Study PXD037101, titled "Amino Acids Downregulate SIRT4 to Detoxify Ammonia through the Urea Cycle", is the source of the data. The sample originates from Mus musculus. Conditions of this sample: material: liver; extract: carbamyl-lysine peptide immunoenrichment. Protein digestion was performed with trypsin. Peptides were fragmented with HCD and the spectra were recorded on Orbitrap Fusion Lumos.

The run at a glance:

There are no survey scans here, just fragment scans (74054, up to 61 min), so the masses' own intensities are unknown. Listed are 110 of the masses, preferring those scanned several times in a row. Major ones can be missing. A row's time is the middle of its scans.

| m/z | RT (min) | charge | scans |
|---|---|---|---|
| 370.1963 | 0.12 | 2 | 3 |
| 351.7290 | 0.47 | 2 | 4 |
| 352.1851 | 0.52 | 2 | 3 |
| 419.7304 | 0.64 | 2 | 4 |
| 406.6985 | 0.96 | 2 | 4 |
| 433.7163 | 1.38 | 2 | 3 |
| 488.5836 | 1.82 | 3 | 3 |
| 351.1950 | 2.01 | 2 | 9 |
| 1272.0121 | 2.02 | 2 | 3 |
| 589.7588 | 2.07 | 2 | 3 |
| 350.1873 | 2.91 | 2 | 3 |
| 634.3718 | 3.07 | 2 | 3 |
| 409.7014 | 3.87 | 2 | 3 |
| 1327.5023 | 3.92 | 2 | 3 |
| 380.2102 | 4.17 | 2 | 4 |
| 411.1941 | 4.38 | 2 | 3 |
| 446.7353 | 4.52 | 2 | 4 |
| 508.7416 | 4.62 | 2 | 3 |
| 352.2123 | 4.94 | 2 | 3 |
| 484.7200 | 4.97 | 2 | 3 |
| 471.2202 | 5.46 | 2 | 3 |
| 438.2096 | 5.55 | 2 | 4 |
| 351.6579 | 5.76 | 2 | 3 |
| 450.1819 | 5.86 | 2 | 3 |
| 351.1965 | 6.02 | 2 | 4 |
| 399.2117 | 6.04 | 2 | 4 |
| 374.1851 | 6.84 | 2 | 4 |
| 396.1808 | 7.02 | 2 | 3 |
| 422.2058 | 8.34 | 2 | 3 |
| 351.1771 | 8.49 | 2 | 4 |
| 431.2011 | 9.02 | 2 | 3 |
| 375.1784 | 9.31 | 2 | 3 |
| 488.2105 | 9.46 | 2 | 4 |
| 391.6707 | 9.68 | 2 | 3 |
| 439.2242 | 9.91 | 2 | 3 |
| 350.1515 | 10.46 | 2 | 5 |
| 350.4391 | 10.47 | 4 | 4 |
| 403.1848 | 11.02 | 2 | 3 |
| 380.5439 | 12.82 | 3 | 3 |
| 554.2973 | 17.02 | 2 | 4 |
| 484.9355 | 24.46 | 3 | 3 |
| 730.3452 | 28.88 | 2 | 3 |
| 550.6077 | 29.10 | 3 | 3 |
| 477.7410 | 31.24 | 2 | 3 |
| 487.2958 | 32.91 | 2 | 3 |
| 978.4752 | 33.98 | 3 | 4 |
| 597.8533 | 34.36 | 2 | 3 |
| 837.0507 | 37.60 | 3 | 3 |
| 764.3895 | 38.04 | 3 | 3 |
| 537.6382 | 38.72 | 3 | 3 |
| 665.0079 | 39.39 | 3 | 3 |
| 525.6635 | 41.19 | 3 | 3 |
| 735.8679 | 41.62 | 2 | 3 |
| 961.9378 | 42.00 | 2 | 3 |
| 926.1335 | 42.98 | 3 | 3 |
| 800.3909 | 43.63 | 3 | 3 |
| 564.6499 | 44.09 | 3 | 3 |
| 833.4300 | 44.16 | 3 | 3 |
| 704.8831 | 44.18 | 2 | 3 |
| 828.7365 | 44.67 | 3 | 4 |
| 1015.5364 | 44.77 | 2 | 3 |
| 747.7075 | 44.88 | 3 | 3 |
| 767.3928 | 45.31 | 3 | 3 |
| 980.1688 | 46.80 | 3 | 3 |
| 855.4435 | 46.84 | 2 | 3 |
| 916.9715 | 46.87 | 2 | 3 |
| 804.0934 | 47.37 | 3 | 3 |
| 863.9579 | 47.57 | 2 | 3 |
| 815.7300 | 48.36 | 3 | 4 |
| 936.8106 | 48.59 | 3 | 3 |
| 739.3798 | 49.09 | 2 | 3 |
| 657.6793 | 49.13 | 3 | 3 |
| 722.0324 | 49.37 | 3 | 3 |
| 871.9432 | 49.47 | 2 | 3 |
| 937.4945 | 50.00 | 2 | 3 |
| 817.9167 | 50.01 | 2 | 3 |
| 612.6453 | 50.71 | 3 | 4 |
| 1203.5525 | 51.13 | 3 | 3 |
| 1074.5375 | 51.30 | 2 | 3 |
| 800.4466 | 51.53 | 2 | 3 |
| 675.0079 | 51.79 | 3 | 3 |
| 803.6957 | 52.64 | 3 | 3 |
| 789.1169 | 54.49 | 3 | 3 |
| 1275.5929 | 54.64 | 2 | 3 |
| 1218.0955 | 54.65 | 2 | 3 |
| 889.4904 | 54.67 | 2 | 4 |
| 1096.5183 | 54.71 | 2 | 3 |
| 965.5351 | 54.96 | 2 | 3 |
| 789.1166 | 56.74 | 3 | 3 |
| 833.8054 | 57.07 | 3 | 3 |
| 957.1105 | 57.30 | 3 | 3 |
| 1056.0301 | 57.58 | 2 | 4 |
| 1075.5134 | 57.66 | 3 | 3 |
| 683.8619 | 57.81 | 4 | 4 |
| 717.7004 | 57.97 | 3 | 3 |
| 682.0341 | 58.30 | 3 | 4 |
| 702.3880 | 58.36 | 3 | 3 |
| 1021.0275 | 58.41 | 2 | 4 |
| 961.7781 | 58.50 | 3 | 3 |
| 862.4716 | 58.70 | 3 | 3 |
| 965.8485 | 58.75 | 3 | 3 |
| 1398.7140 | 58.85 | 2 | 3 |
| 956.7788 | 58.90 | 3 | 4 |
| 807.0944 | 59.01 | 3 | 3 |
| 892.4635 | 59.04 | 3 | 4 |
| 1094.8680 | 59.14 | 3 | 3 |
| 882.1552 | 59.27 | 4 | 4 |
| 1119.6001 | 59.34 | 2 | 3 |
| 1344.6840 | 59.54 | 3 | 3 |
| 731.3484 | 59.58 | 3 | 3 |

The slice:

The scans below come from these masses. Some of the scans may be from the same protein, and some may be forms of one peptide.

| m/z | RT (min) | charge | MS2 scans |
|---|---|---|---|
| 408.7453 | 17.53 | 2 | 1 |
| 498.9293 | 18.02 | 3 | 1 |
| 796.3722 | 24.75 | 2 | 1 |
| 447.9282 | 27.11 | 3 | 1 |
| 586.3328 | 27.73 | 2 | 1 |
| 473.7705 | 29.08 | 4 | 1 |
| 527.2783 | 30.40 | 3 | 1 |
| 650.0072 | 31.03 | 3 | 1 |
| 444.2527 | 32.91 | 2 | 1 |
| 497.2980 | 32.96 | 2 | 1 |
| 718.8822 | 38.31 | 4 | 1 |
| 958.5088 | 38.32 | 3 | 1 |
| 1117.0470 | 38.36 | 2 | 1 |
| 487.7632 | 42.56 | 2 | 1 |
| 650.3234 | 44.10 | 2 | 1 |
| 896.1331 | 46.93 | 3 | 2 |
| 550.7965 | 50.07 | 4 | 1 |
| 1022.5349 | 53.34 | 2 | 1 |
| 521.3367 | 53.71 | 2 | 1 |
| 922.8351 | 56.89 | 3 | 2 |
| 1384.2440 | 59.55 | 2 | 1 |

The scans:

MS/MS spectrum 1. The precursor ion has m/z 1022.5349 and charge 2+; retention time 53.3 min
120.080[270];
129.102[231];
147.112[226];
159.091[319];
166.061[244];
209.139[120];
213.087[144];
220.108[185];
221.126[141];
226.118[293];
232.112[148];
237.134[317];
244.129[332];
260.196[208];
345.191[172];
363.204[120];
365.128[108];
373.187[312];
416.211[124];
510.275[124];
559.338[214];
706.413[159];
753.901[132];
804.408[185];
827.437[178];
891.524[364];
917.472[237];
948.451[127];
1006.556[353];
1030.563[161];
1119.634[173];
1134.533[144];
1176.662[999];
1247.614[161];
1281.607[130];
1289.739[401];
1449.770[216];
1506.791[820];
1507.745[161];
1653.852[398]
Potential peptides:
#1 AATFFGC(+57.02)IGIDK(+57.02)FGEILK | 75%
Source protein: Adenosine kinase (Adk, P55264), if the peptide is right
Assignments:
120.080[270] F immonium;
129.102[231] y1-H2O+;
147.112[226] y1+;
159.091[319] n/a;
166.061[244] n/a;
209.139[120] n/a;
213.087[144] n/a;
220.108[185] n/a;
221.126[141] n/a;
226.118[293] b3-H2O+;
232.112[148] n/a;
237.134[317] n/a;
244.129[332] b3+;
260.196[208] y2+;
345.191[172] n/a;
363.204[120] n/a;
365.128[108] FGC(+57.02) internal;
373.187[312] b4-H2O+;
416.211[124] n/a;
510.275[124] n/a;
559.338[214] y5+;
706.413[159] y6+;
753.901[132] y13++;
804.408[185] n/a;
827.437[178] y14++;
891.524[364] y7+;
917.472[237] n/a;
948.451[127] n/a;
1006.556[353] y8+;
1030.563[161] n/a;
1119.634[173] y9+;
1134.533[144] n/a;
1176.662[999] y10+;
1247.614[161] n/a;
1281.607[130] n/a;
1289.739[401] y11+;
1449.770[216] y12+;
1506.791[820] y13+;
1507.745[161] n/a;
1653.852[398] y14+

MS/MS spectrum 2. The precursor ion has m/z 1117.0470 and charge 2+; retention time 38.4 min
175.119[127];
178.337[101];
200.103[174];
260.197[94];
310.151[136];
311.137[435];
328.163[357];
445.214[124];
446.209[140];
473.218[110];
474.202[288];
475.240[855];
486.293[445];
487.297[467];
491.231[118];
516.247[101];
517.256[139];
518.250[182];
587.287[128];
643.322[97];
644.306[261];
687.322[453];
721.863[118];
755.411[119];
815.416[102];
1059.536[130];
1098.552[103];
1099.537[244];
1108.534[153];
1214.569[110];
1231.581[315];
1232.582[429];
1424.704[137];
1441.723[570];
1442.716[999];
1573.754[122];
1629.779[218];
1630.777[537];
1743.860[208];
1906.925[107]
Potential peptides:
#1 QAQYLGMPIN(+0.98)GPFKPDHYR | 90%
Source protein: Adenosylhomocysteinase (Ahcy, P50247)
Assignments:
175.119[127] y1+;
178.337[101] n/a;
200.103[174] b2+;
260.197[94] n/a;
310.151[136] b3-H2O+;
311.137[435] b3-NH3+;
328.163[357] b3+;
445.214[124] n/a;
446.209[140] n/a;
473.218[110] b4-H2O+;
474.202[288] b4-NH3+;
475.240[855] y3+;
486.293[445] n/a;
487.297[467] n/a;
491.231[118] b4+;
516.247[101] n/a;
517.256[139] n/a;
518.250[182] n/a;
587.287[128] b5-NH3+;
643.322[97] b6-H2O+;
644.306[261] b6-NH3+;
687.322[453] y5+;
721.863[118] n/a;
755.411[119] n/a;
815.416[102] y6+;
1059.536[130] y8+;
1098.552[103] y9-H2O+;
1099.537[244] n/a;
1108.534[153] precursor-NH3++;
1214.569[110] y10-NH3+;
1231.581[315] y10+;
1232.582[429] y10+ isotope;
1424.704[137] y12-NH3+;
1441.723[570] y12+;
1442.716[999] y12+ isotope;
1573.754[122] n/a;
1629.779[218] y14+;
1630.777[537] n/a;
1743.860[208] n/a;
1906.925[107] n/a

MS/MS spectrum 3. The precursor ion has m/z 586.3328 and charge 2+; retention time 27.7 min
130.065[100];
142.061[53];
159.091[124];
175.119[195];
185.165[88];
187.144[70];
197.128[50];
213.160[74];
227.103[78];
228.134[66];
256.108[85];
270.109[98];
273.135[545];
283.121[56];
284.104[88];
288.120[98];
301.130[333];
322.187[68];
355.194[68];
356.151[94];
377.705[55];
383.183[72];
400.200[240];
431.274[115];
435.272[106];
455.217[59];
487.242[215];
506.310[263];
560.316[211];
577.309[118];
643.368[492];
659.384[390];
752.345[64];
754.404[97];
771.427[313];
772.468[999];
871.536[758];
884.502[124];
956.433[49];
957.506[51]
Potential peptides:
#1 NWVLVEK(+57.02)AR | 75%
Source protein: Adenosine kinase (Adk, P55264), if the peptide is right
Assignments:
130.065[100] n/a;
142.061[53] n/a;
159.091[124] W immonium;
175.119[195] y1+;
185.165[88] VL-CO internal;
187.144[70] n/a;
197.128[50] n/a;
213.160[74] VL internal;
227.103[78] n/a;
228.134[66] n/a;
256.108[85] n/a;
270.109[98] n/a;
273.135[545] a2+;
283.121[56] b2-H2O+;
284.104[88] b2-NH3+;
288.120[98] n/a;
301.130[333] b2+;
322.187[68] n/a;
355.194[68] n/a;
356.151[94] n/a;
377.705[55] n/a;
383.183[72] n/a;
400.200[240] b3+;
431.274[115] y3+;
435.272[106] n/a;
455.217[59] n/a;
487.242[215] n/a;
506.310[263] n/a;
560.316[211] y4+;
577.309[118] n/a;
643.368[492] n/a;
659.384[390] y5+;
752.345[64] n/a;
754.404[97] n/a;
771.427[313] n/a;
772.468[999] y6+;
871.536[758] y7+;
884.502[124] n/a;
956.433[49] n/a;
957.506[51] n/a

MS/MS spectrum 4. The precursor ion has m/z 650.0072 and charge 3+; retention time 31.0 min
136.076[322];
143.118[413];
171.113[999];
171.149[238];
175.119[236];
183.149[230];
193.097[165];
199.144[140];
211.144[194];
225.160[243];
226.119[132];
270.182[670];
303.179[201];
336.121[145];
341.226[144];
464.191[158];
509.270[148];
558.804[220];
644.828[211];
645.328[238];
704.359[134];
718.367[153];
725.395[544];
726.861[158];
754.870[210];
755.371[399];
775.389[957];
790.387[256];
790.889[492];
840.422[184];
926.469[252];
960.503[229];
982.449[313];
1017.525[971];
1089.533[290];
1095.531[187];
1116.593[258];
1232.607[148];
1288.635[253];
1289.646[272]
Potential peptides:
#1 VAVVAGYGDVGK(+57.02)GC(+57.02)AQALR | 90%
Source protein: Adenosylhomocysteinase (Ahcy, P50247)
Assignments:
136.076[322] Y immonium;
143.118[413] a2+;
171.113[999] b2+;
171.149[238] VV-CO internal;
175.119[236] y1+;
183.149[230] n/a;
193.097[165] n/a;
199.144[140] VV internal;
211.144[194] n/a;
225.160[243] n/a;
226.119[132] n/a;
270.182[670] b3+;
303.179[201] n/a;
336.121[145] YGD internal;
341.226[144] n/a;
464.191[158] n/a;
509.270[148] y9++;
558.804[220] y10++;
644.828[211] y12++;
645.328[238] y12++ isotope;
704.359[134] n/a;
718.367[153] y6+;
725.395[544] n/a;
726.861[158] n/a;
754.870[210] y14++;
755.371[399] n/a;
775.389[957] y7+;
790.387[256] y15++;
790.889[492] n/a;
840.422[184] n/a;
926.469[252] n/a;
960.503[229] y8+;
982.449[313] n/a;
1017.525[971] y9+;
1089.533[290] n/a;
1095.531[187] n/a;
1116.593[258] y10+;
1232.607[148] n/a;
1288.635[253] y12+;
1289.646[272] y12+ isotope

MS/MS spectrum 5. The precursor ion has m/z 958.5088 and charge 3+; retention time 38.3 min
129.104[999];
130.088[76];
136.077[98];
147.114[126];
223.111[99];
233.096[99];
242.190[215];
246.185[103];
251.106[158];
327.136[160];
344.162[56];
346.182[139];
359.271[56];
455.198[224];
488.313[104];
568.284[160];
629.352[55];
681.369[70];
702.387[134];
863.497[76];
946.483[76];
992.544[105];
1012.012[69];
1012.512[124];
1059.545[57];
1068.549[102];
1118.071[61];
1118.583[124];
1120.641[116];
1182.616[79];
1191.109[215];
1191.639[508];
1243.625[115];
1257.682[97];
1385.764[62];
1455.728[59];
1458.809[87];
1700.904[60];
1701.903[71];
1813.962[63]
Potential peptides:
#1 YSLKPNDQILAEDKHKELFDELVK isolated at M+1 | 98%
Source protein: Adenosine kinase (Adk, P55264)
Assignments:
129.104[999] y1-H2O+;
130.088[76] y1-NH3+;
136.077[98] Y immonium;
147.114[126] y1+;
223.111[99] a2+;
233.096[99] b2-H2O+;
242.190[215] n/a;
246.185[103] y2+;
251.106[158] b2+;
327.136[160] PND internal;
344.162[56] n/a;
346.182[139] b3-H2O+;
359.271[56] y3+;
455.198[224] n/a;
488.313[104] y4+;
568.284[160] n/a;
629.352[55] y10++;
681.369[70] PNDQIL internal;
702.387[134] n/a;
863.497[76] y7+;
946.483[76] b8+;
992.544[105] y8+;
1012.012[69] n/a;
1012.512[124] n/a;
1059.545[57] b9+;
1068.549[102] n/a;
1118.071[61] n/a;
1118.583[124] n/a;
1120.641[116] y9+;
1182.616[79] y20-NH3++;
1191.109[215] y20++;
1191.639[508] n/a;
1243.625[115] n/a;
1257.682[97] y10+;
1385.764[62] y11+;
1455.728[59] n/a;
1458.809[87] n/a;
1700.904[60] y14+;
1701.903[71] y14+ isotope;
1813.962[63] y15+

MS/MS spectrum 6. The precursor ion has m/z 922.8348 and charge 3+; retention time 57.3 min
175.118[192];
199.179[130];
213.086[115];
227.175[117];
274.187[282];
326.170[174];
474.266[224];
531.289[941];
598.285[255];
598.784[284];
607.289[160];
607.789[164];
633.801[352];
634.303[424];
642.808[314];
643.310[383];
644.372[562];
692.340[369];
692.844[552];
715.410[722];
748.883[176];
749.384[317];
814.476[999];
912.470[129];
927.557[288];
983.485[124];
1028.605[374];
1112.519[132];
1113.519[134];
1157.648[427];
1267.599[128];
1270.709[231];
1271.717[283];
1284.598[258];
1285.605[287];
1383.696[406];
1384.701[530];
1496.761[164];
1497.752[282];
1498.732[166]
Potential peptides:
#1 IAGC(+57.02)LHMTVETAVLIETLVALGAEVR | 99%
Source protein: Adenosylhomocysteinase (Ahcy, P50247)
Assignments:
175.118[192] y1+;
199.179[130] LI-CO internal;
213.086[115] n/a;
227.175[117] LI internal;
274.187[282] y2+;
326.170[174] n/a;
474.266[224] y4+;
531.289[941] y5+;
598.285[255] b11-H2O++;
598.784[284] b11-H2O++ isotope;
607.289[160] b11++;
607.789[164] b11++ isotope;
633.801[352] b12-H2O++;
634.303[424] b6-H2O+;
642.808[314] b12++;
643.310[383] b12++ isotope;
644.372[562] y6+;
692.340[369] b13++;
692.844[552] b13++ isotope;
715.410[722] y7+;
748.883[176] b14++;
749.384[317] b14++ isotope;
814.476[999] y8+;
912.470[129] n/a;
927.557[288] y9+;
983.485[124] b9+;
1028.605[374] y10+;
1112.519[132] b10+;
1113.519[134] b10+ isotope;
1157.648[427] y11+;
1267.599[128] n/a;
1270.709[231] n/a;
1271.717[283] n/a;
1284.598[258] b12+;
1285.605[287] b12+ isotope;
1383.696[406] n/a;
1384.701[530] n/a;
1496.761[164] b14+;
1497.752[282] b14+ isotope;
1498.732[166] n/a

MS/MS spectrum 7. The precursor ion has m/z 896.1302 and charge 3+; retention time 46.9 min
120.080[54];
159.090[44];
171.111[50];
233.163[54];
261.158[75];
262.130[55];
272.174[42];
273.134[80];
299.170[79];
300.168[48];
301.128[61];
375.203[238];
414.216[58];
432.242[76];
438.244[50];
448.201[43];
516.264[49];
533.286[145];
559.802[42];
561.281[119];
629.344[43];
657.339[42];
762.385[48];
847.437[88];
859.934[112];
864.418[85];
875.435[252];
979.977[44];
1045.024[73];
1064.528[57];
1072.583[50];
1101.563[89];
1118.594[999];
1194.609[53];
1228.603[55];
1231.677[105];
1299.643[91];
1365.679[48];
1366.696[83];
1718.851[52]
Potential peptides:
#1 VAQWLIQEPHK(+57.02)AATFFGC(+57.02)IGIDK | 35%
#2 VAQWLIQEPH(+57.02)KAATFFGC(+57.02)IGIDK | 5%
Same sequence; the site is what is uncertain.
Source protein: Adenosine kinase (Adk, P55264), if the peptide is right
Assignments, assuming the first:
120.080[54] F immonium;
159.090[44] W immonium;
171.111[50] b2+;
233.163[54] n/a;
261.158[75] n/a;
262.130[55] n/a;
272.174[42] n/a;
273.134[80] n/a;
299.170[79] b3+;
300.168[48] n/a;
301.128[61] n/a;
375.203[238] n/a;
414.216[58] n/a;
432.242[76] y4+;
438.244[50] n/a;
448.201[43] n/a;
516.264[49] n/a;
533.286[145] n/a;
559.802[42] n/a;
561.281[119] n/a;
629.344[43] n/a;
657.339[42] n/a;
762.385[48] y7+;
847.437[88] n/a;
859.934[112] y15++;
864.418[85] n/a;
875.435[252] n/a;
979.977[44] y17-NH3++;
1045.024[73] y18++;
1064.528[57] n/a;
1072.583[50] n/a;
1101.563[89] y19++;
1118.594[999] n/a;
1194.609[53] y20++;
1228.603[55] y11+;
1231.677[105] n/a;
1299.643[91] y12+;
1365.679[48] n/a;
1366.696[83] n/a;
1718.851[52] y15+

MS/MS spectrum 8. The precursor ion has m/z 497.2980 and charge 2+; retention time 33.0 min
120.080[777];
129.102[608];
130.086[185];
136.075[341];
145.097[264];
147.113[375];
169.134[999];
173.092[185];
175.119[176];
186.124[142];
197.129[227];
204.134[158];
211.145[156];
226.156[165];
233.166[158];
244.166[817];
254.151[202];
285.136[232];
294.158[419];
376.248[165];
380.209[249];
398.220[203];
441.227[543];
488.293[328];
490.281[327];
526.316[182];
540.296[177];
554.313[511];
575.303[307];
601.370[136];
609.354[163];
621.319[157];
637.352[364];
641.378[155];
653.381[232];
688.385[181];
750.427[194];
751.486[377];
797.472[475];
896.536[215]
Potential peptides:
#1 PVGVHFLPK | 99%
Source protein: Adenosylhomocysteinase (Ahcy, P50247)
Assignments:
120.080[777] F immonium;
129.102[608] y1-H2O+;
130.086[185] y1-NH3+;
136.075[341] n/a;
145.097[264] n/a;
147.113[375] y1+;
169.134[999] a2+;
173.092[185] n/a;
175.119[176] n/a;
186.124[142] n/a;
197.129[227] b2+;
204.134[158] n/a;
211.145[156] LP internal;
226.156[165] a3+;
233.166[158] n/a;
244.166[817] y2+;
254.151[202] b3+;
285.136[232] HF internal;
294.158[419] GVH internal;
376.248[165] n/a;
380.209[249] n/a;
398.220[203] HFL internal;
441.227[543] GVHF internal;
488.293[328] precursor-H2O++;
490.281[327] b5+;
526.316[182] n/a;
540.296[177] n/a;
554.313[511] n/a;
575.303[307] n/a;
601.370[136] n/a;
609.354[163] a6+;
621.319[157] n/a;
637.352[364] b6+;
641.378[155] y5+;
653.381[232] n/a;
688.385[181] n/a;
750.427[194] b7+;
751.486[377] n/a;
797.472[475] y7+;
896.536[215] y8+

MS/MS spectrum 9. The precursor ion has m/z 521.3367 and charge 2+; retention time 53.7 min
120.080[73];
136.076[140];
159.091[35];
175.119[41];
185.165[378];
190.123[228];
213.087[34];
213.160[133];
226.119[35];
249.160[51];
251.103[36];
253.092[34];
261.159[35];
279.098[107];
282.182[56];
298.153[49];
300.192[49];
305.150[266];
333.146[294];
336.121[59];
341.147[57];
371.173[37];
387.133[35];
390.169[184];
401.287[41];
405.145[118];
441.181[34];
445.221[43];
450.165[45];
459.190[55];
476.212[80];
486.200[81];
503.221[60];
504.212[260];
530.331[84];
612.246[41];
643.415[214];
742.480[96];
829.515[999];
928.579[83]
Potential peptides:
#1 LVSVLELLR | 99%
Source protein: Solute carrier family 2, facilitated glucose transporter member 9 (Slc2a9, Q3T9X0)
Assignments:
120.080[73] n/a;
136.076[140] n/a;
159.091[35] n/a;
175.119[41] y1+;
185.165[378] a2+;
190.123[228] n/a;
213.087[34] n/a;
213.160[133] b2+;
226.119[35] n/a;
249.160[51] n/a;
251.103[36] n/a;
253.092[34] n/a;
261.159[35] n/a;
279.098[107] n/a;
282.182[56] b3-H2O+;
298.153[49] n/a;
300.192[49] b3+;
305.150[266] n/a;
333.146[294] n/a;
336.121[59] n/a;
341.147[57] n/a;
371.173[37] n/a;
387.133[35] n/a;
390.169[184] n/a;
401.287[41] y3+;
405.145[118] n/a;
441.181[34] n/a;
445.221[43] n/a;
450.165[45] n/a;
459.190[55] n/a;
476.212[80] n/a;
486.200[81] n/a;
503.221[60] n/a;
504.212[260] n/a;
530.331[84] y4+;
612.246[41] n/a;
643.415[214] y5+;
742.480[96] y6+;
829.515[999] y7+;
928.579[83] y8+

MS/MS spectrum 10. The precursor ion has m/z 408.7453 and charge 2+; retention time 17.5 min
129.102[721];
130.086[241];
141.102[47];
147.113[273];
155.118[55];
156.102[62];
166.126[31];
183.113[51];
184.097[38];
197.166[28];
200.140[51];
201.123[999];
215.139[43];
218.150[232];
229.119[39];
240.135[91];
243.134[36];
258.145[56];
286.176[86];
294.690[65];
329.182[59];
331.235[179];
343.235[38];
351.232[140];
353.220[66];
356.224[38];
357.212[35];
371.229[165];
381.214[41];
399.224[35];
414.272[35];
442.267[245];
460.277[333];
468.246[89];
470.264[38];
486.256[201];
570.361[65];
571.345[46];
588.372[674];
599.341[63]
Potential peptides:
#1 DIKEIAK | 99%
Source protein: Adenosine kinase (Adk, P55264)
Assignments:
129.102[721] y1-H2O+;
130.086[241] y1-NH3+;
141.102[47] n/a;
147.113[273] y1+;
155.118[55] n/a;
156.102[62] n/a;
166.126[31] n/a;
183.113[51] n/a;
184.097[38] n/a;
197.166[28] n/a;
200.140[51] y2-H2O+;
201.123[999] a2+;
215.139[43] EI-CO internal;
218.150[232] y2+;
229.119[39] b2+;
240.135[91] KE-H2O internal;
243.134[36] EI internal;
258.145[56] KE internal;
286.176[86] y5-NH3++;
294.690[65] y5++;
329.182[59] n/a;
331.235[179] y3+;
343.235[38] n/a;
351.232[140] y6++;
353.220[66] IKE-H2O internal;
356.224[38] n/a;
357.212[35] b3+;
371.229[165] IKE internal;
381.214[41] n/a;
399.224[35] n/a;
414.272[35] n/a;
442.267[245] y4-H2O+;
460.277[333] y4+;
468.246[89] b4-H2O+;
470.264[38] n/a;
486.256[201] b4+;
570.361[65] y5-H2O+;
571.345[46] y5-NH3+;
588.372[674] y5+;
599.341[63] b5+

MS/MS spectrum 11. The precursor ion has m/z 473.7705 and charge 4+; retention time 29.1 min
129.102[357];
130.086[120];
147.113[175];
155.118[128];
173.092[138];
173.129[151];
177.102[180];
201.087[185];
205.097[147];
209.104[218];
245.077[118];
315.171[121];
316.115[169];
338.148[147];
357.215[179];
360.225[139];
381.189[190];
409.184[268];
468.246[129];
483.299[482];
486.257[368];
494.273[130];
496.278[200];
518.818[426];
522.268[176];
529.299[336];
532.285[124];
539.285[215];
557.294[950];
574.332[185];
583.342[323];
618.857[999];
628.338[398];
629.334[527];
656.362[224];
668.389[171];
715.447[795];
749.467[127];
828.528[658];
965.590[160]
Potential peptides:
#1 KLDEAVAEAHLGK(+57.02)LNVK | 70%
Source protein: Adenosylhomocysteinase (Ahcy, P50247), if the peptide is right
Assignments:
129.102[357] y1-H2O+;
130.086[120] y1-NH3+;
147.113[175] y1+;
155.118[128] n/a;
173.092[138] EA-CO internal;
173.129[151] n/a;
177.102[180] n/a;
201.087[185] EA internal;
205.097[147] n/a;
209.104[218] AH internal;
245.077[118] DE internal;
315.171[121] n/a;
316.115[169] DEA internal;
338.148[147] EAH internal;
357.215[179] b3+;
360.225[139] y3+;
381.189[190] n/a;
409.184[268] AEAH internal;
468.246[129] b4-H2O+;
483.299[482] y8++;
486.257[368] b4+;
494.273[130] n/a;
496.278[200] n/a;
518.818[426] y9++;
522.268[176] n/a;
529.299[336] a5+;
532.285[124] n/a;
539.285[215] b5-H2O+;
557.294[950] b5+;
574.332[185] y10-H2O++;
583.342[323] y10++;
618.857[999] y11++;
628.338[398] n/a;
629.334[527] n/a;
656.362[224] b6+;
668.389[171] y12++;
715.447[795] y6+;
749.467[127] n/a;
828.528[658] y7+;
965.590[160] y8+

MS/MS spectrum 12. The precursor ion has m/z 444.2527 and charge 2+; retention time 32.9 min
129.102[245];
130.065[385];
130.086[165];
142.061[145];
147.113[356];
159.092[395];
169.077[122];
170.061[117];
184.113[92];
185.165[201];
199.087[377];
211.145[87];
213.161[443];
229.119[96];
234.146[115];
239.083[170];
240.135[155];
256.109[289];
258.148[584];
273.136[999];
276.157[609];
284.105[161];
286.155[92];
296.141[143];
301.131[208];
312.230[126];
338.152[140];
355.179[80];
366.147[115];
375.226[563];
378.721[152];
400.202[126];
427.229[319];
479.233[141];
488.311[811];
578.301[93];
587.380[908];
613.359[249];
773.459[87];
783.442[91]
Potential peptides:
#1 NWVLVEK | 99%
Source protein: Adenosine kinase (Adk, P55264)
Assignments:
129.102[245] y1-H2O+;
130.065[385] n/a;
130.086[165] y1-NH3+;
142.061[145] n/a;
147.113[356] y1+;
159.092[395] W immonium;
169.077[122] n/a;
170.061[117] n/a;
184.113[92] n/a;
185.165[201] VL-CO internal;
199.087[377] n/a;
211.145[87] n/a;
213.161[443] VL internal;
229.119[96] VE internal;
234.146[115] n/a;
239.083[170] n/a;
240.135[155] n/a;
256.109[289] n/a;
258.148[584] y2-H2O+;
273.136[999] a2+;
276.157[609] y2+;
284.105[161] b2-NH3+;
286.155[92] WV internal;
296.141[143] n/a;
301.131[208] b2+;
312.230[126] VLV internal;
338.152[140] n/a;
355.179[80] n/a;
366.147[115] n/a;
375.226[563] y3+;
378.721[152] y6-NH3++;
400.202[126] b3+;
427.229[319] n/a;
479.233[141] n/a;
488.311[811] y4+;
578.301[93] n/a;
587.380[908] y5+;
613.359[249] n/a;
773.459[87] y6+;
783.442[91] n/a

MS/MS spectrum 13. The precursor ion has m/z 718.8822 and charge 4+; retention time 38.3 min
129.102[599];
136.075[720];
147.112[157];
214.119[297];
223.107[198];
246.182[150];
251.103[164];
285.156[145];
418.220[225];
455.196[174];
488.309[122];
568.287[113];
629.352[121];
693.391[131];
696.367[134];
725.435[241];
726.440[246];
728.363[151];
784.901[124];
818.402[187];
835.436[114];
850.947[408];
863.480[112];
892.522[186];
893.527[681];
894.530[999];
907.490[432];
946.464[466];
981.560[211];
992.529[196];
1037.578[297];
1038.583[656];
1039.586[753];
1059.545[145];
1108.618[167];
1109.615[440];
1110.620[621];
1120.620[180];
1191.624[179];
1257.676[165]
Potential peptides:
#1 YSLKPNDQILAEDKHKELFDELVK | 99%
Source protein: Adenosine kinase (Adk, P55264)
Assignments:
129.102[599] y1-H2O+;
136.075[720] Y immonium;
147.112[157] y1+;
214.119[297] n/a;
223.107[198] a2+;
246.182[150] y2+;
251.103[164] b2+;
285.156[145] n/a;
418.220[225] n/a;
455.196[174] n/a;
488.309[122] y4+;
568.287[113] n/a;
629.352[121] y10++;
693.391[131] y11++;
696.367[134] n/a;
725.435[241] n/a;
726.440[246] n/a;
728.363[151] n/a;
784.901[124] n/a;
818.402[187] b7+;
835.436[114] n/a;
850.947[408] y14++;
863.480[112] y7+;
892.522[186] n/a;
893.527[681] n/a;
894.530[999] n/a;
907.490[432] y15++;
946.464[466] b8+;
981.560[211] n/a;
992.529[196] y8+;
1037.578[297] n/a;
1038.583[656] n/a;
1039.586[753] n/a;
1059.545[145] b9+;
1108.618[167] n/a;
1109.615[440] n/a;
1110.620[621] n/a;
1120.620[180] y9+;
1191.624[179] n/a;
1257.676[165] y10+

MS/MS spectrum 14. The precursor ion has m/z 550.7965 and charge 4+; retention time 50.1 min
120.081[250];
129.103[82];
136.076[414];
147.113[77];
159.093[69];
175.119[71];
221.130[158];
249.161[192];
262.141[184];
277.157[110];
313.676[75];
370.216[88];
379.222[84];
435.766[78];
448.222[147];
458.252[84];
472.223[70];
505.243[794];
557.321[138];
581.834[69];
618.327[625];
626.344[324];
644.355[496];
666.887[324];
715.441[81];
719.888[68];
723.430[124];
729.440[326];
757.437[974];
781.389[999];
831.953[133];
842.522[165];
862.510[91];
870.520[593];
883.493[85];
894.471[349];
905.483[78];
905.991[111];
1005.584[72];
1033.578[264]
Potential peptides:
#1 AATFFGC(+57.02)IGIDK(+57.02)FGEILKR | 35%
Source protein: Adenosine kinase (Adk, P55264), if the peptide is right
Assignments:
120.081[250] F immonium;
129.103[82] n/a;
136.076[414] n/a;
147.113[77] n/a;
159.093[69] n/a;
175.119[71] y1+;
221.130[158] n/a;
249.161[192] n/a;
262.141[184] n/a;
277.157[110] n/a;
313.676[75] n/a;
370.216[88] n/a;
379.222[84] n/a;
435.766[78] n/a;
448.222[147] n/a;
458.252[84] n/a;
472.223[70] n/a;
505.243[794] n/a;
557.321[138] n/a;
581.834[69] y9++;
618.327[625] n/a;
626.344[324] n/a;
644.355[496] n/a;
666.887[324] y11++;
715.441[81] y6+;
719.888[68] n/a;
723.430[124] y12++;
729.440[326] n/a;
757.437[974] n/a;
781.389[999] n/a;
831.953[133] y14++;
842.522[165] n/a;
862.510[91] y7+;
870.520[593] n/a;
883.493[85] n/a;
894.471[349] n/a;
905.483[78] y15++;
905.991[111] y15++ isotope;
1005.584[72] n/a;
1033.578[264] n/a

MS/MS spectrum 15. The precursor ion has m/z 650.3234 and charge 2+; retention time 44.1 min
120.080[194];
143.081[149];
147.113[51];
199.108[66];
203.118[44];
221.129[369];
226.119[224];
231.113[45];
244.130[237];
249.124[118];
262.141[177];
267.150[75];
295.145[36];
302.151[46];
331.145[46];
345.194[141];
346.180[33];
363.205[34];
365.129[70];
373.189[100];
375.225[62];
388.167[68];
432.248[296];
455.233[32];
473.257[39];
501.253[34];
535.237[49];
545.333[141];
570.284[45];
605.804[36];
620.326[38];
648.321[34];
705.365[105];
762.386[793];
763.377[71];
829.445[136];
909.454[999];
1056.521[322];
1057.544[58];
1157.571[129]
Potential peptides:
#1 AATFFGC(+57.02)IGIDK | 99%
Source protein: Adenosine kinase (Adk, P55264)
Assignments:
120.080[194] F immonium;
143.081[149] b2+;
147.113[51] y1+;
199.108[66] n/a;
203.118[44] n/a;
221.129[369] TF-CO internal;
226.119[224] b3-H2O+;
231.113[45] TF-H2O internal;
244.130[237] b3+;
249.124[118] TF internal;
262.141[177] y2+;
267.150[75] FF-CO internal;
295.145[36] FF internal;
302.151[46] n/a;
331.145[46] GC(+57.02)I internal;
345.194[141] n/a;
346.180[33] n/a;
363.205[34] n/a;
365.129[70] FGC(+57.02) internal;
373.189[100] b4-H2O+;
375.225[62] y3+;
388.167[68] GC(+57.02)IG internal;
432.248[296] y4+;
455.233[32] y8++;
473.257[39] n/a;
501.253[34] n/a;
535.237[49] n/a;
545.333[141] y5+;
570.284[45] y10-H2O++;
605.804[36] y11-H2O++;
620.326[38] n/a;
648.321[34] n/a;
705.365[105] y6+;
762.386[793] y7+;
763.377[71] n/a;
829.445[136] n/a;
909.454[999] y8+;
1056.521[322] y9+;
1057.544[58] n/a;
1157.571[129] y10+

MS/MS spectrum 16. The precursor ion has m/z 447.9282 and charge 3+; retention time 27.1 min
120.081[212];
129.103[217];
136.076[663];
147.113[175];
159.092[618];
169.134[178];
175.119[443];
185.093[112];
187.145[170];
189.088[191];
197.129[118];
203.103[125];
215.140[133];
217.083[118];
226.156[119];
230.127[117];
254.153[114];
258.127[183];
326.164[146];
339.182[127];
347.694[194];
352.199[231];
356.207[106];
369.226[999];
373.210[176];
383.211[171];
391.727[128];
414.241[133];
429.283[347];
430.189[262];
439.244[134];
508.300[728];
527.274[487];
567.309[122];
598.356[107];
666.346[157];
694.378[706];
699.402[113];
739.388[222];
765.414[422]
Potential peptides: no confident match

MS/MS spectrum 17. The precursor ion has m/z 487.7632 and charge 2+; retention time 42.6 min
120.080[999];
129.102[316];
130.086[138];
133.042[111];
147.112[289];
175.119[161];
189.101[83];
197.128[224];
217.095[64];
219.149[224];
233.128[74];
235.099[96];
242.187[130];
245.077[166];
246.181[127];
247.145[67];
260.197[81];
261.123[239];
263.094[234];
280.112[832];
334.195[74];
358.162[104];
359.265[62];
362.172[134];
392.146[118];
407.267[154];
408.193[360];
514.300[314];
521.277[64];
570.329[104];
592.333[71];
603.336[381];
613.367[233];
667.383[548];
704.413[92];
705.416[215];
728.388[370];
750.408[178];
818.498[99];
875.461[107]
Potential peptides: unidentified

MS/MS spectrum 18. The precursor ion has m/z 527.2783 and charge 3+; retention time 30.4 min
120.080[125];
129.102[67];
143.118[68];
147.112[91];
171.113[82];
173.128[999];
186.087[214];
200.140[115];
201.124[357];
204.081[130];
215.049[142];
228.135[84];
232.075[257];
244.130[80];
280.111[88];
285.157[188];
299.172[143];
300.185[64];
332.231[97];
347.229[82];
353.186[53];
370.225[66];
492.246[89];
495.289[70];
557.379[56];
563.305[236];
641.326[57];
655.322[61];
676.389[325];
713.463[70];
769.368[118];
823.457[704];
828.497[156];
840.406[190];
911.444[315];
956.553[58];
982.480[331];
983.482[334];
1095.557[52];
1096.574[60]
Potential peptides:
#1 SLVANLAAANC(+57.02)YK(+57.02)K | 90%
Source protein: Adenosine kinase (Adk, P55264)
Assignments:
120.080[125] n/a;
129.102[67] y1-H2O+;
143.118[68] n/a;
147.112[91] y1+;
171.113[82] n/a;
173.128[999] a2+;
186.087[214] n/a;
200.140[115] n/a;
201.124[357] b2+;
204.081[130] n/a;
215.049[142] n/a;
228.135[84] n/a;
232.075[257] n/a;
244.130[80] n/a;
280.111[88] n/a;
285.157[188] VAN internal;
299.172[143] ANL internal;
300.185[64] n/a;
332.231[97] y2+;
347.229[82] n/a;
353.186[53] n/a;
370.225[66] n/a;
492.246[89] n/a;
495.289[70] y3+;
557.379[56] n/a;
563.305[236] n/a;
641.326[57] n/a;
655.322[61] y4+;
676.389[325] n/a;
713.463[70] n/a;
769.368[118] y5+;
823.457[704] n/a;
828.497[156] n/a;
840.406[190] y6+;
911.444[315] y7+;
956.553[58] n/a;
982.480[331] y8+;
983.482[334] y8+ isotope;
1095.557[52] y9+;
1096.574[60] n/a

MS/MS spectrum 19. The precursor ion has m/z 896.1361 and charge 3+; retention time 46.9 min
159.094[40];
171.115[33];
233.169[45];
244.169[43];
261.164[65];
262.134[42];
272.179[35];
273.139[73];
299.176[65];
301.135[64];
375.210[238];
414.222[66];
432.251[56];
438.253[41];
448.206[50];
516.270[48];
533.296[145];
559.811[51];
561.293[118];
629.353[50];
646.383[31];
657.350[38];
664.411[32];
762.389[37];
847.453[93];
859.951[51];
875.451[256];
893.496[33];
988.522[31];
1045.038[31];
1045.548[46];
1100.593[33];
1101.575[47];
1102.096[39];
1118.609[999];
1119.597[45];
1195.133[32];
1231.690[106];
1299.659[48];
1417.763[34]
Potential peptides:
#1 VAQWLIQEPHK(+57.02)AATFFGC(+57.02)IGIDK | 35%
#2 VAQWLIQEPH(+57.02)KAATFFGC(+57.02)IGIDK | 5%
Same sequence; the site is what is uncertain.
Source protein: Adenosine kinase (Adk, P55264), if the peptide is right
Assignments, assuming the first:
159.094[40] W immonium;
171.115[33] b2+;
233.169[45] n/a;
244.169[43] n/a;
261.164[65] n/a;
262.134[42] n/a;
272.179[35] n/a;
273.139[73] n/a;
299.176[65] b3+;
301.135[64] n/a;
375.210[238] n/a;
414.222[66] n/a;
432.251[56] y4+;
438.253[41] n/a;
448.206[50] n/a;
516.270[48] n/a;
533.296[145] n/a;
559.811[51] n/a;
561.293[118] n/a;
629.353[50] n/a;
646.383[31] n/a;
657.350[38] n/a;
664.411[32] n/a;
762.389[37] y7+;
847.453[93] n/a;
859.951[51] y15++;
875.451[256] n/a;
893.496[33] n/a;
988.522[31] n/a;
1045.038[31] y18++;
1045.548[46] y18++ isotope;
1100.593[33] n/a;
1101.575[47] y19++;
1102.096[39] n/a;
1118.609[999] n/a;
1119.597[45] n/a;
1195.133[32] n/a;
1231.690[106] n/a;
1299.659[48] y12+;
1417.763[34] n/a

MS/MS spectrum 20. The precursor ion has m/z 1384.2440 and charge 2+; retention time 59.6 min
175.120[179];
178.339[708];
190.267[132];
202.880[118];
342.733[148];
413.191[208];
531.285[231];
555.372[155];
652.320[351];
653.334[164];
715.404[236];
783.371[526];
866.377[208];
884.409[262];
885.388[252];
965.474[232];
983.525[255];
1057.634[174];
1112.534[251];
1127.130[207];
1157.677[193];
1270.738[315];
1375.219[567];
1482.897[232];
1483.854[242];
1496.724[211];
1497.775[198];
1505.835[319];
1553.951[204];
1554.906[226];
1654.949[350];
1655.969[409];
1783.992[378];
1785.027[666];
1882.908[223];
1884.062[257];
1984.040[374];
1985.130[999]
Potential peptides:
#1 IAGC(+57.02)LHMTVETAVLIETLVALGAEVR isolated at M+1 | 90%
Source protein: Adenosylhomocysteinase (Ahcy, P50247)
Assignments:
175.120[179] y1+;
178.339[708] n/a;
190.267[132] n/a;
202.880[118] n/a;
342.733[148] n/a;
413.191[208] n/a;
531.285[231] y5+;
555.372[155] n/a;
652.320[351] b6+;
653.334[164] n/a;
715.404[236] y7+;
783.371[526] b7+;
866.377[208] n/a;
884.409[262] b8+;
885.388[252] n/a;
965.474[232] b9-H2O+;
983.525[255] n/a;
1057.634[174] n/a;
1112.534[251] b10+;
1127.130[207] n/a;
1157.677[193] n/a;
1270.738[315] y12+;
1375.219[567] precursor-NH3++;
1482.897[232] y14+;
1483.854[242] n/a;
1496.724[211] n/a;
1497.775[198] n/a;
1505.835[319] n/a;
1553.951[204] y15+;
1554.906[226] n/a;
1654.949[350] y16+;
1655.969[409] n/a;
1783.992[378] y17+;
1785.027[666] n/a;
1882.908[223] n/a;
1884.062[257] n/a;
1984.040[374] n/a;
1985.130[999] n/a

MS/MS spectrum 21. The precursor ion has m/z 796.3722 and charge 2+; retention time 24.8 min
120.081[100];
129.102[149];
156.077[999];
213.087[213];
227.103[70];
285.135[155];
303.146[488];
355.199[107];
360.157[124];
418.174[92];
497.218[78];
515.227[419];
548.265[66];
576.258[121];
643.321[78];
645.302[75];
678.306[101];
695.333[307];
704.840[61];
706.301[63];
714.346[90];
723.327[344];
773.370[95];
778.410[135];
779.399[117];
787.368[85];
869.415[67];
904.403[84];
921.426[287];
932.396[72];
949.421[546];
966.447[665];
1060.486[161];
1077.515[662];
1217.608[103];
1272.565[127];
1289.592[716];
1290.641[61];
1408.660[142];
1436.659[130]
Potential peptides:
#1 RTGC(+57.02)TFPEKPDFH | 99%
Source protein: Adenosine kinase (Adk, P55264)
Assignments:
120.081[100] F immonium;
129.102[149] n/a;
156.077[999] y1+;
213.087[213] PD internal;
227.103[70] PE internal;
285.135[155] y2-H2O+;
303.146[488] y2+;
355.199[107] PEK internal;
360.157[124] PDF internal;
418.174[92] y3+;
497.218[78] y4-H2O+;
515.227[419] y4+;
548.265[66] a5+;
576.258[121] b5+;
643.321[78] y5+;
645.302[75] b11++;
678.306[101] n/a;
695.333[307] a6+;
704.840[61] n/a;
706.301[63] b6-NH3+;
714.346[90] PEKPDF internal;
723.327[344] b6+;
773.370[95] n/a;
778.410[135] n/a;
779.399[117] n/a;
787.368[85] precursor-H2O++;
869.415[67] y7+;
904.403[84] n/a;
921.426[287] a8+;
932.396[72] b8-NH3+;
949.421[546] b8+;
966.447[665] n/a;
1060.486[161] b9-NH3+;
1077.515[662] b9+;
1217.608[103] n/a;
1272.565[127] b11-NH3+;
1289.592[716] b11+;
1290.641[61] n/a;
1408.660[142] n/a;
1436.659[130] b12+

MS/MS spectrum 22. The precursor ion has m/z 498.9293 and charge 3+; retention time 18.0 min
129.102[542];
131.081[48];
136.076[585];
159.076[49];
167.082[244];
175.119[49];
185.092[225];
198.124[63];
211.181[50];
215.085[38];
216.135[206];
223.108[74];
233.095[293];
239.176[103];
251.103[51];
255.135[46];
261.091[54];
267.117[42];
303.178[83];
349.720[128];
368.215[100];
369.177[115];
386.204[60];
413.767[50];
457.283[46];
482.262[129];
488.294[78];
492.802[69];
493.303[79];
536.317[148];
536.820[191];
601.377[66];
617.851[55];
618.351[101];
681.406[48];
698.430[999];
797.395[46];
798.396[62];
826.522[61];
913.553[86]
Potential peptides:
#1 EMYSASKPLK(+57.02)GAR | 75%
Source protein: Adenosylhomocysteinase (Ahcy, P50247), if the peptide is right
Assignments:
129.102[542] n/a;
131.081[48] SA-CO internal;
136.076[585] Y immonium;
159.076[49] SA internal;
167.082[244] n/a;
175.119[49] y1+;
185.092[225] n/a;
198.124[63] SK-H2O internal;
211.181[50] n/a;
215.085[38] n/a;
216.135[206] SK internal;
223.108[74] YS-CO internal;
233.095[293] a2+;
239.176[103] n/a;
251.103[51] YS internal;
255.135[46] n/a;
261.091[54] b2+;
267.117[42] n/a;
303.178[83] y3+;
349.720[128] y6++;
368.215[100] n/a;
369.177[115] n/a;
386.204[60] n/a;
413.767[50] y7++;
457.283[46] y8++;
482.262[129] n/a;
488.294[78] y4+;
492.802[69] y9++;
493.303[79] y9++ isotope;
536.317[148] y10++;
536.820[191] y10++ isotope;
601.377[66] y5+;
617.851[55] y11++;
618.351[101] n/a;
681.406[48] y6-NH3+;
698.430[999] y6+;
797.395[46] n/a;
798.396[62] n/a;
826.522[61] y7+;
913.553[86] y8+

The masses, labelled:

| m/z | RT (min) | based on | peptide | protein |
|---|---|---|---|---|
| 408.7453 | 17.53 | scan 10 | DIKEIAK | Adk |
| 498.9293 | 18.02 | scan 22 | EMYSASKPLK(+57.02)GAR (uncertain) | Ahcy, if the peptide is right |
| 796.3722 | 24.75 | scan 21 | RTGC(+57.02)TFPEKPDFH | Adk |
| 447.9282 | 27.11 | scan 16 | not assigned | - |
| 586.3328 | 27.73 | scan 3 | NWVLVEK(+57.02)AR (uncertain) | Adk, if the peptide is right |
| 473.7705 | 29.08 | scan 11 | KLDEAVAEAHLGK(+57.02)LNVK (uncertain) | Ahcy, if the peptide is right |
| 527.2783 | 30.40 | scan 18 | SLVANLAAANC(+57.02)YK(+57.02)K | Adk |
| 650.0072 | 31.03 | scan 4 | VAVVAGYGDVGK(+57.02)GC(+57.02)AQALR | Ahcy |
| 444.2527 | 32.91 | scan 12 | NWVLVEK | Adk |
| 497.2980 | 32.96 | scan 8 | PVGVHFLPK | Ahcy |
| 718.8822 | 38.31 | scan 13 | YSLKPNDQILAEDKHKELFDELVK | Adk |
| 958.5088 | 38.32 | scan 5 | YSLKPNDQILAEDKHKELFDELVK isolated at M+1 | Adk |
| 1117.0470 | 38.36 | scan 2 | QAQYLGMPIN(+0.98)GPFKPDHYR | Ahcy |
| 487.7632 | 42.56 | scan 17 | not assigned | - |
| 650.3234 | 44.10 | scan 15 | AATFFGC(+57.02)IGIDK | Adk |
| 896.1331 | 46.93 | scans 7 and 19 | VAQWLIQEPHK(+57.02)AATFFGC(+57.02)IGIDK (only a guess) | Adk, if the peptide is right |
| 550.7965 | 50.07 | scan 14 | AATFFGC(+57.02)IGIDK(+57.02)FGEILKR (only a guess) | Adk, if the peptide is right |
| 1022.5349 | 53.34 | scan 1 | AATFFGC(+57.02)IGIDK(+57.02)FGEILK (uncertain) | Adk, if the peptide is right |
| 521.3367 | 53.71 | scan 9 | LVSVLELLR | Slc2a9 |
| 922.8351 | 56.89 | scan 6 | IAGC(+57.02)LHMTVETAVLIETLVALGAEVR | Ahcy |
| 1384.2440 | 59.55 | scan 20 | IAGC(+57.02)LHMTVETAVLIETLVALGAEVR isolated at M+1 | Ahcy |

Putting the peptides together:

- Scans 2, 4, 6, 8 and 20: 4 peptides of Adenosylhomocysteinase (Ahcy, P50247). These scans cover residues 50-75, 215-233, 380-388 and 413-431 of its 432 residues. Scans 11 and 22 may belong here too.
- Scans 5, 10, 12, 13, 15, 18 and 21: 6 peptides of Adenosine kinase (Adk, P55264). These scans cover residues 47-70, 99-110, 149-162, 171-177, 256-262 and 349-361 of its 361 residues. Scans 1, 3, 7, 14 and 19 may belong here too.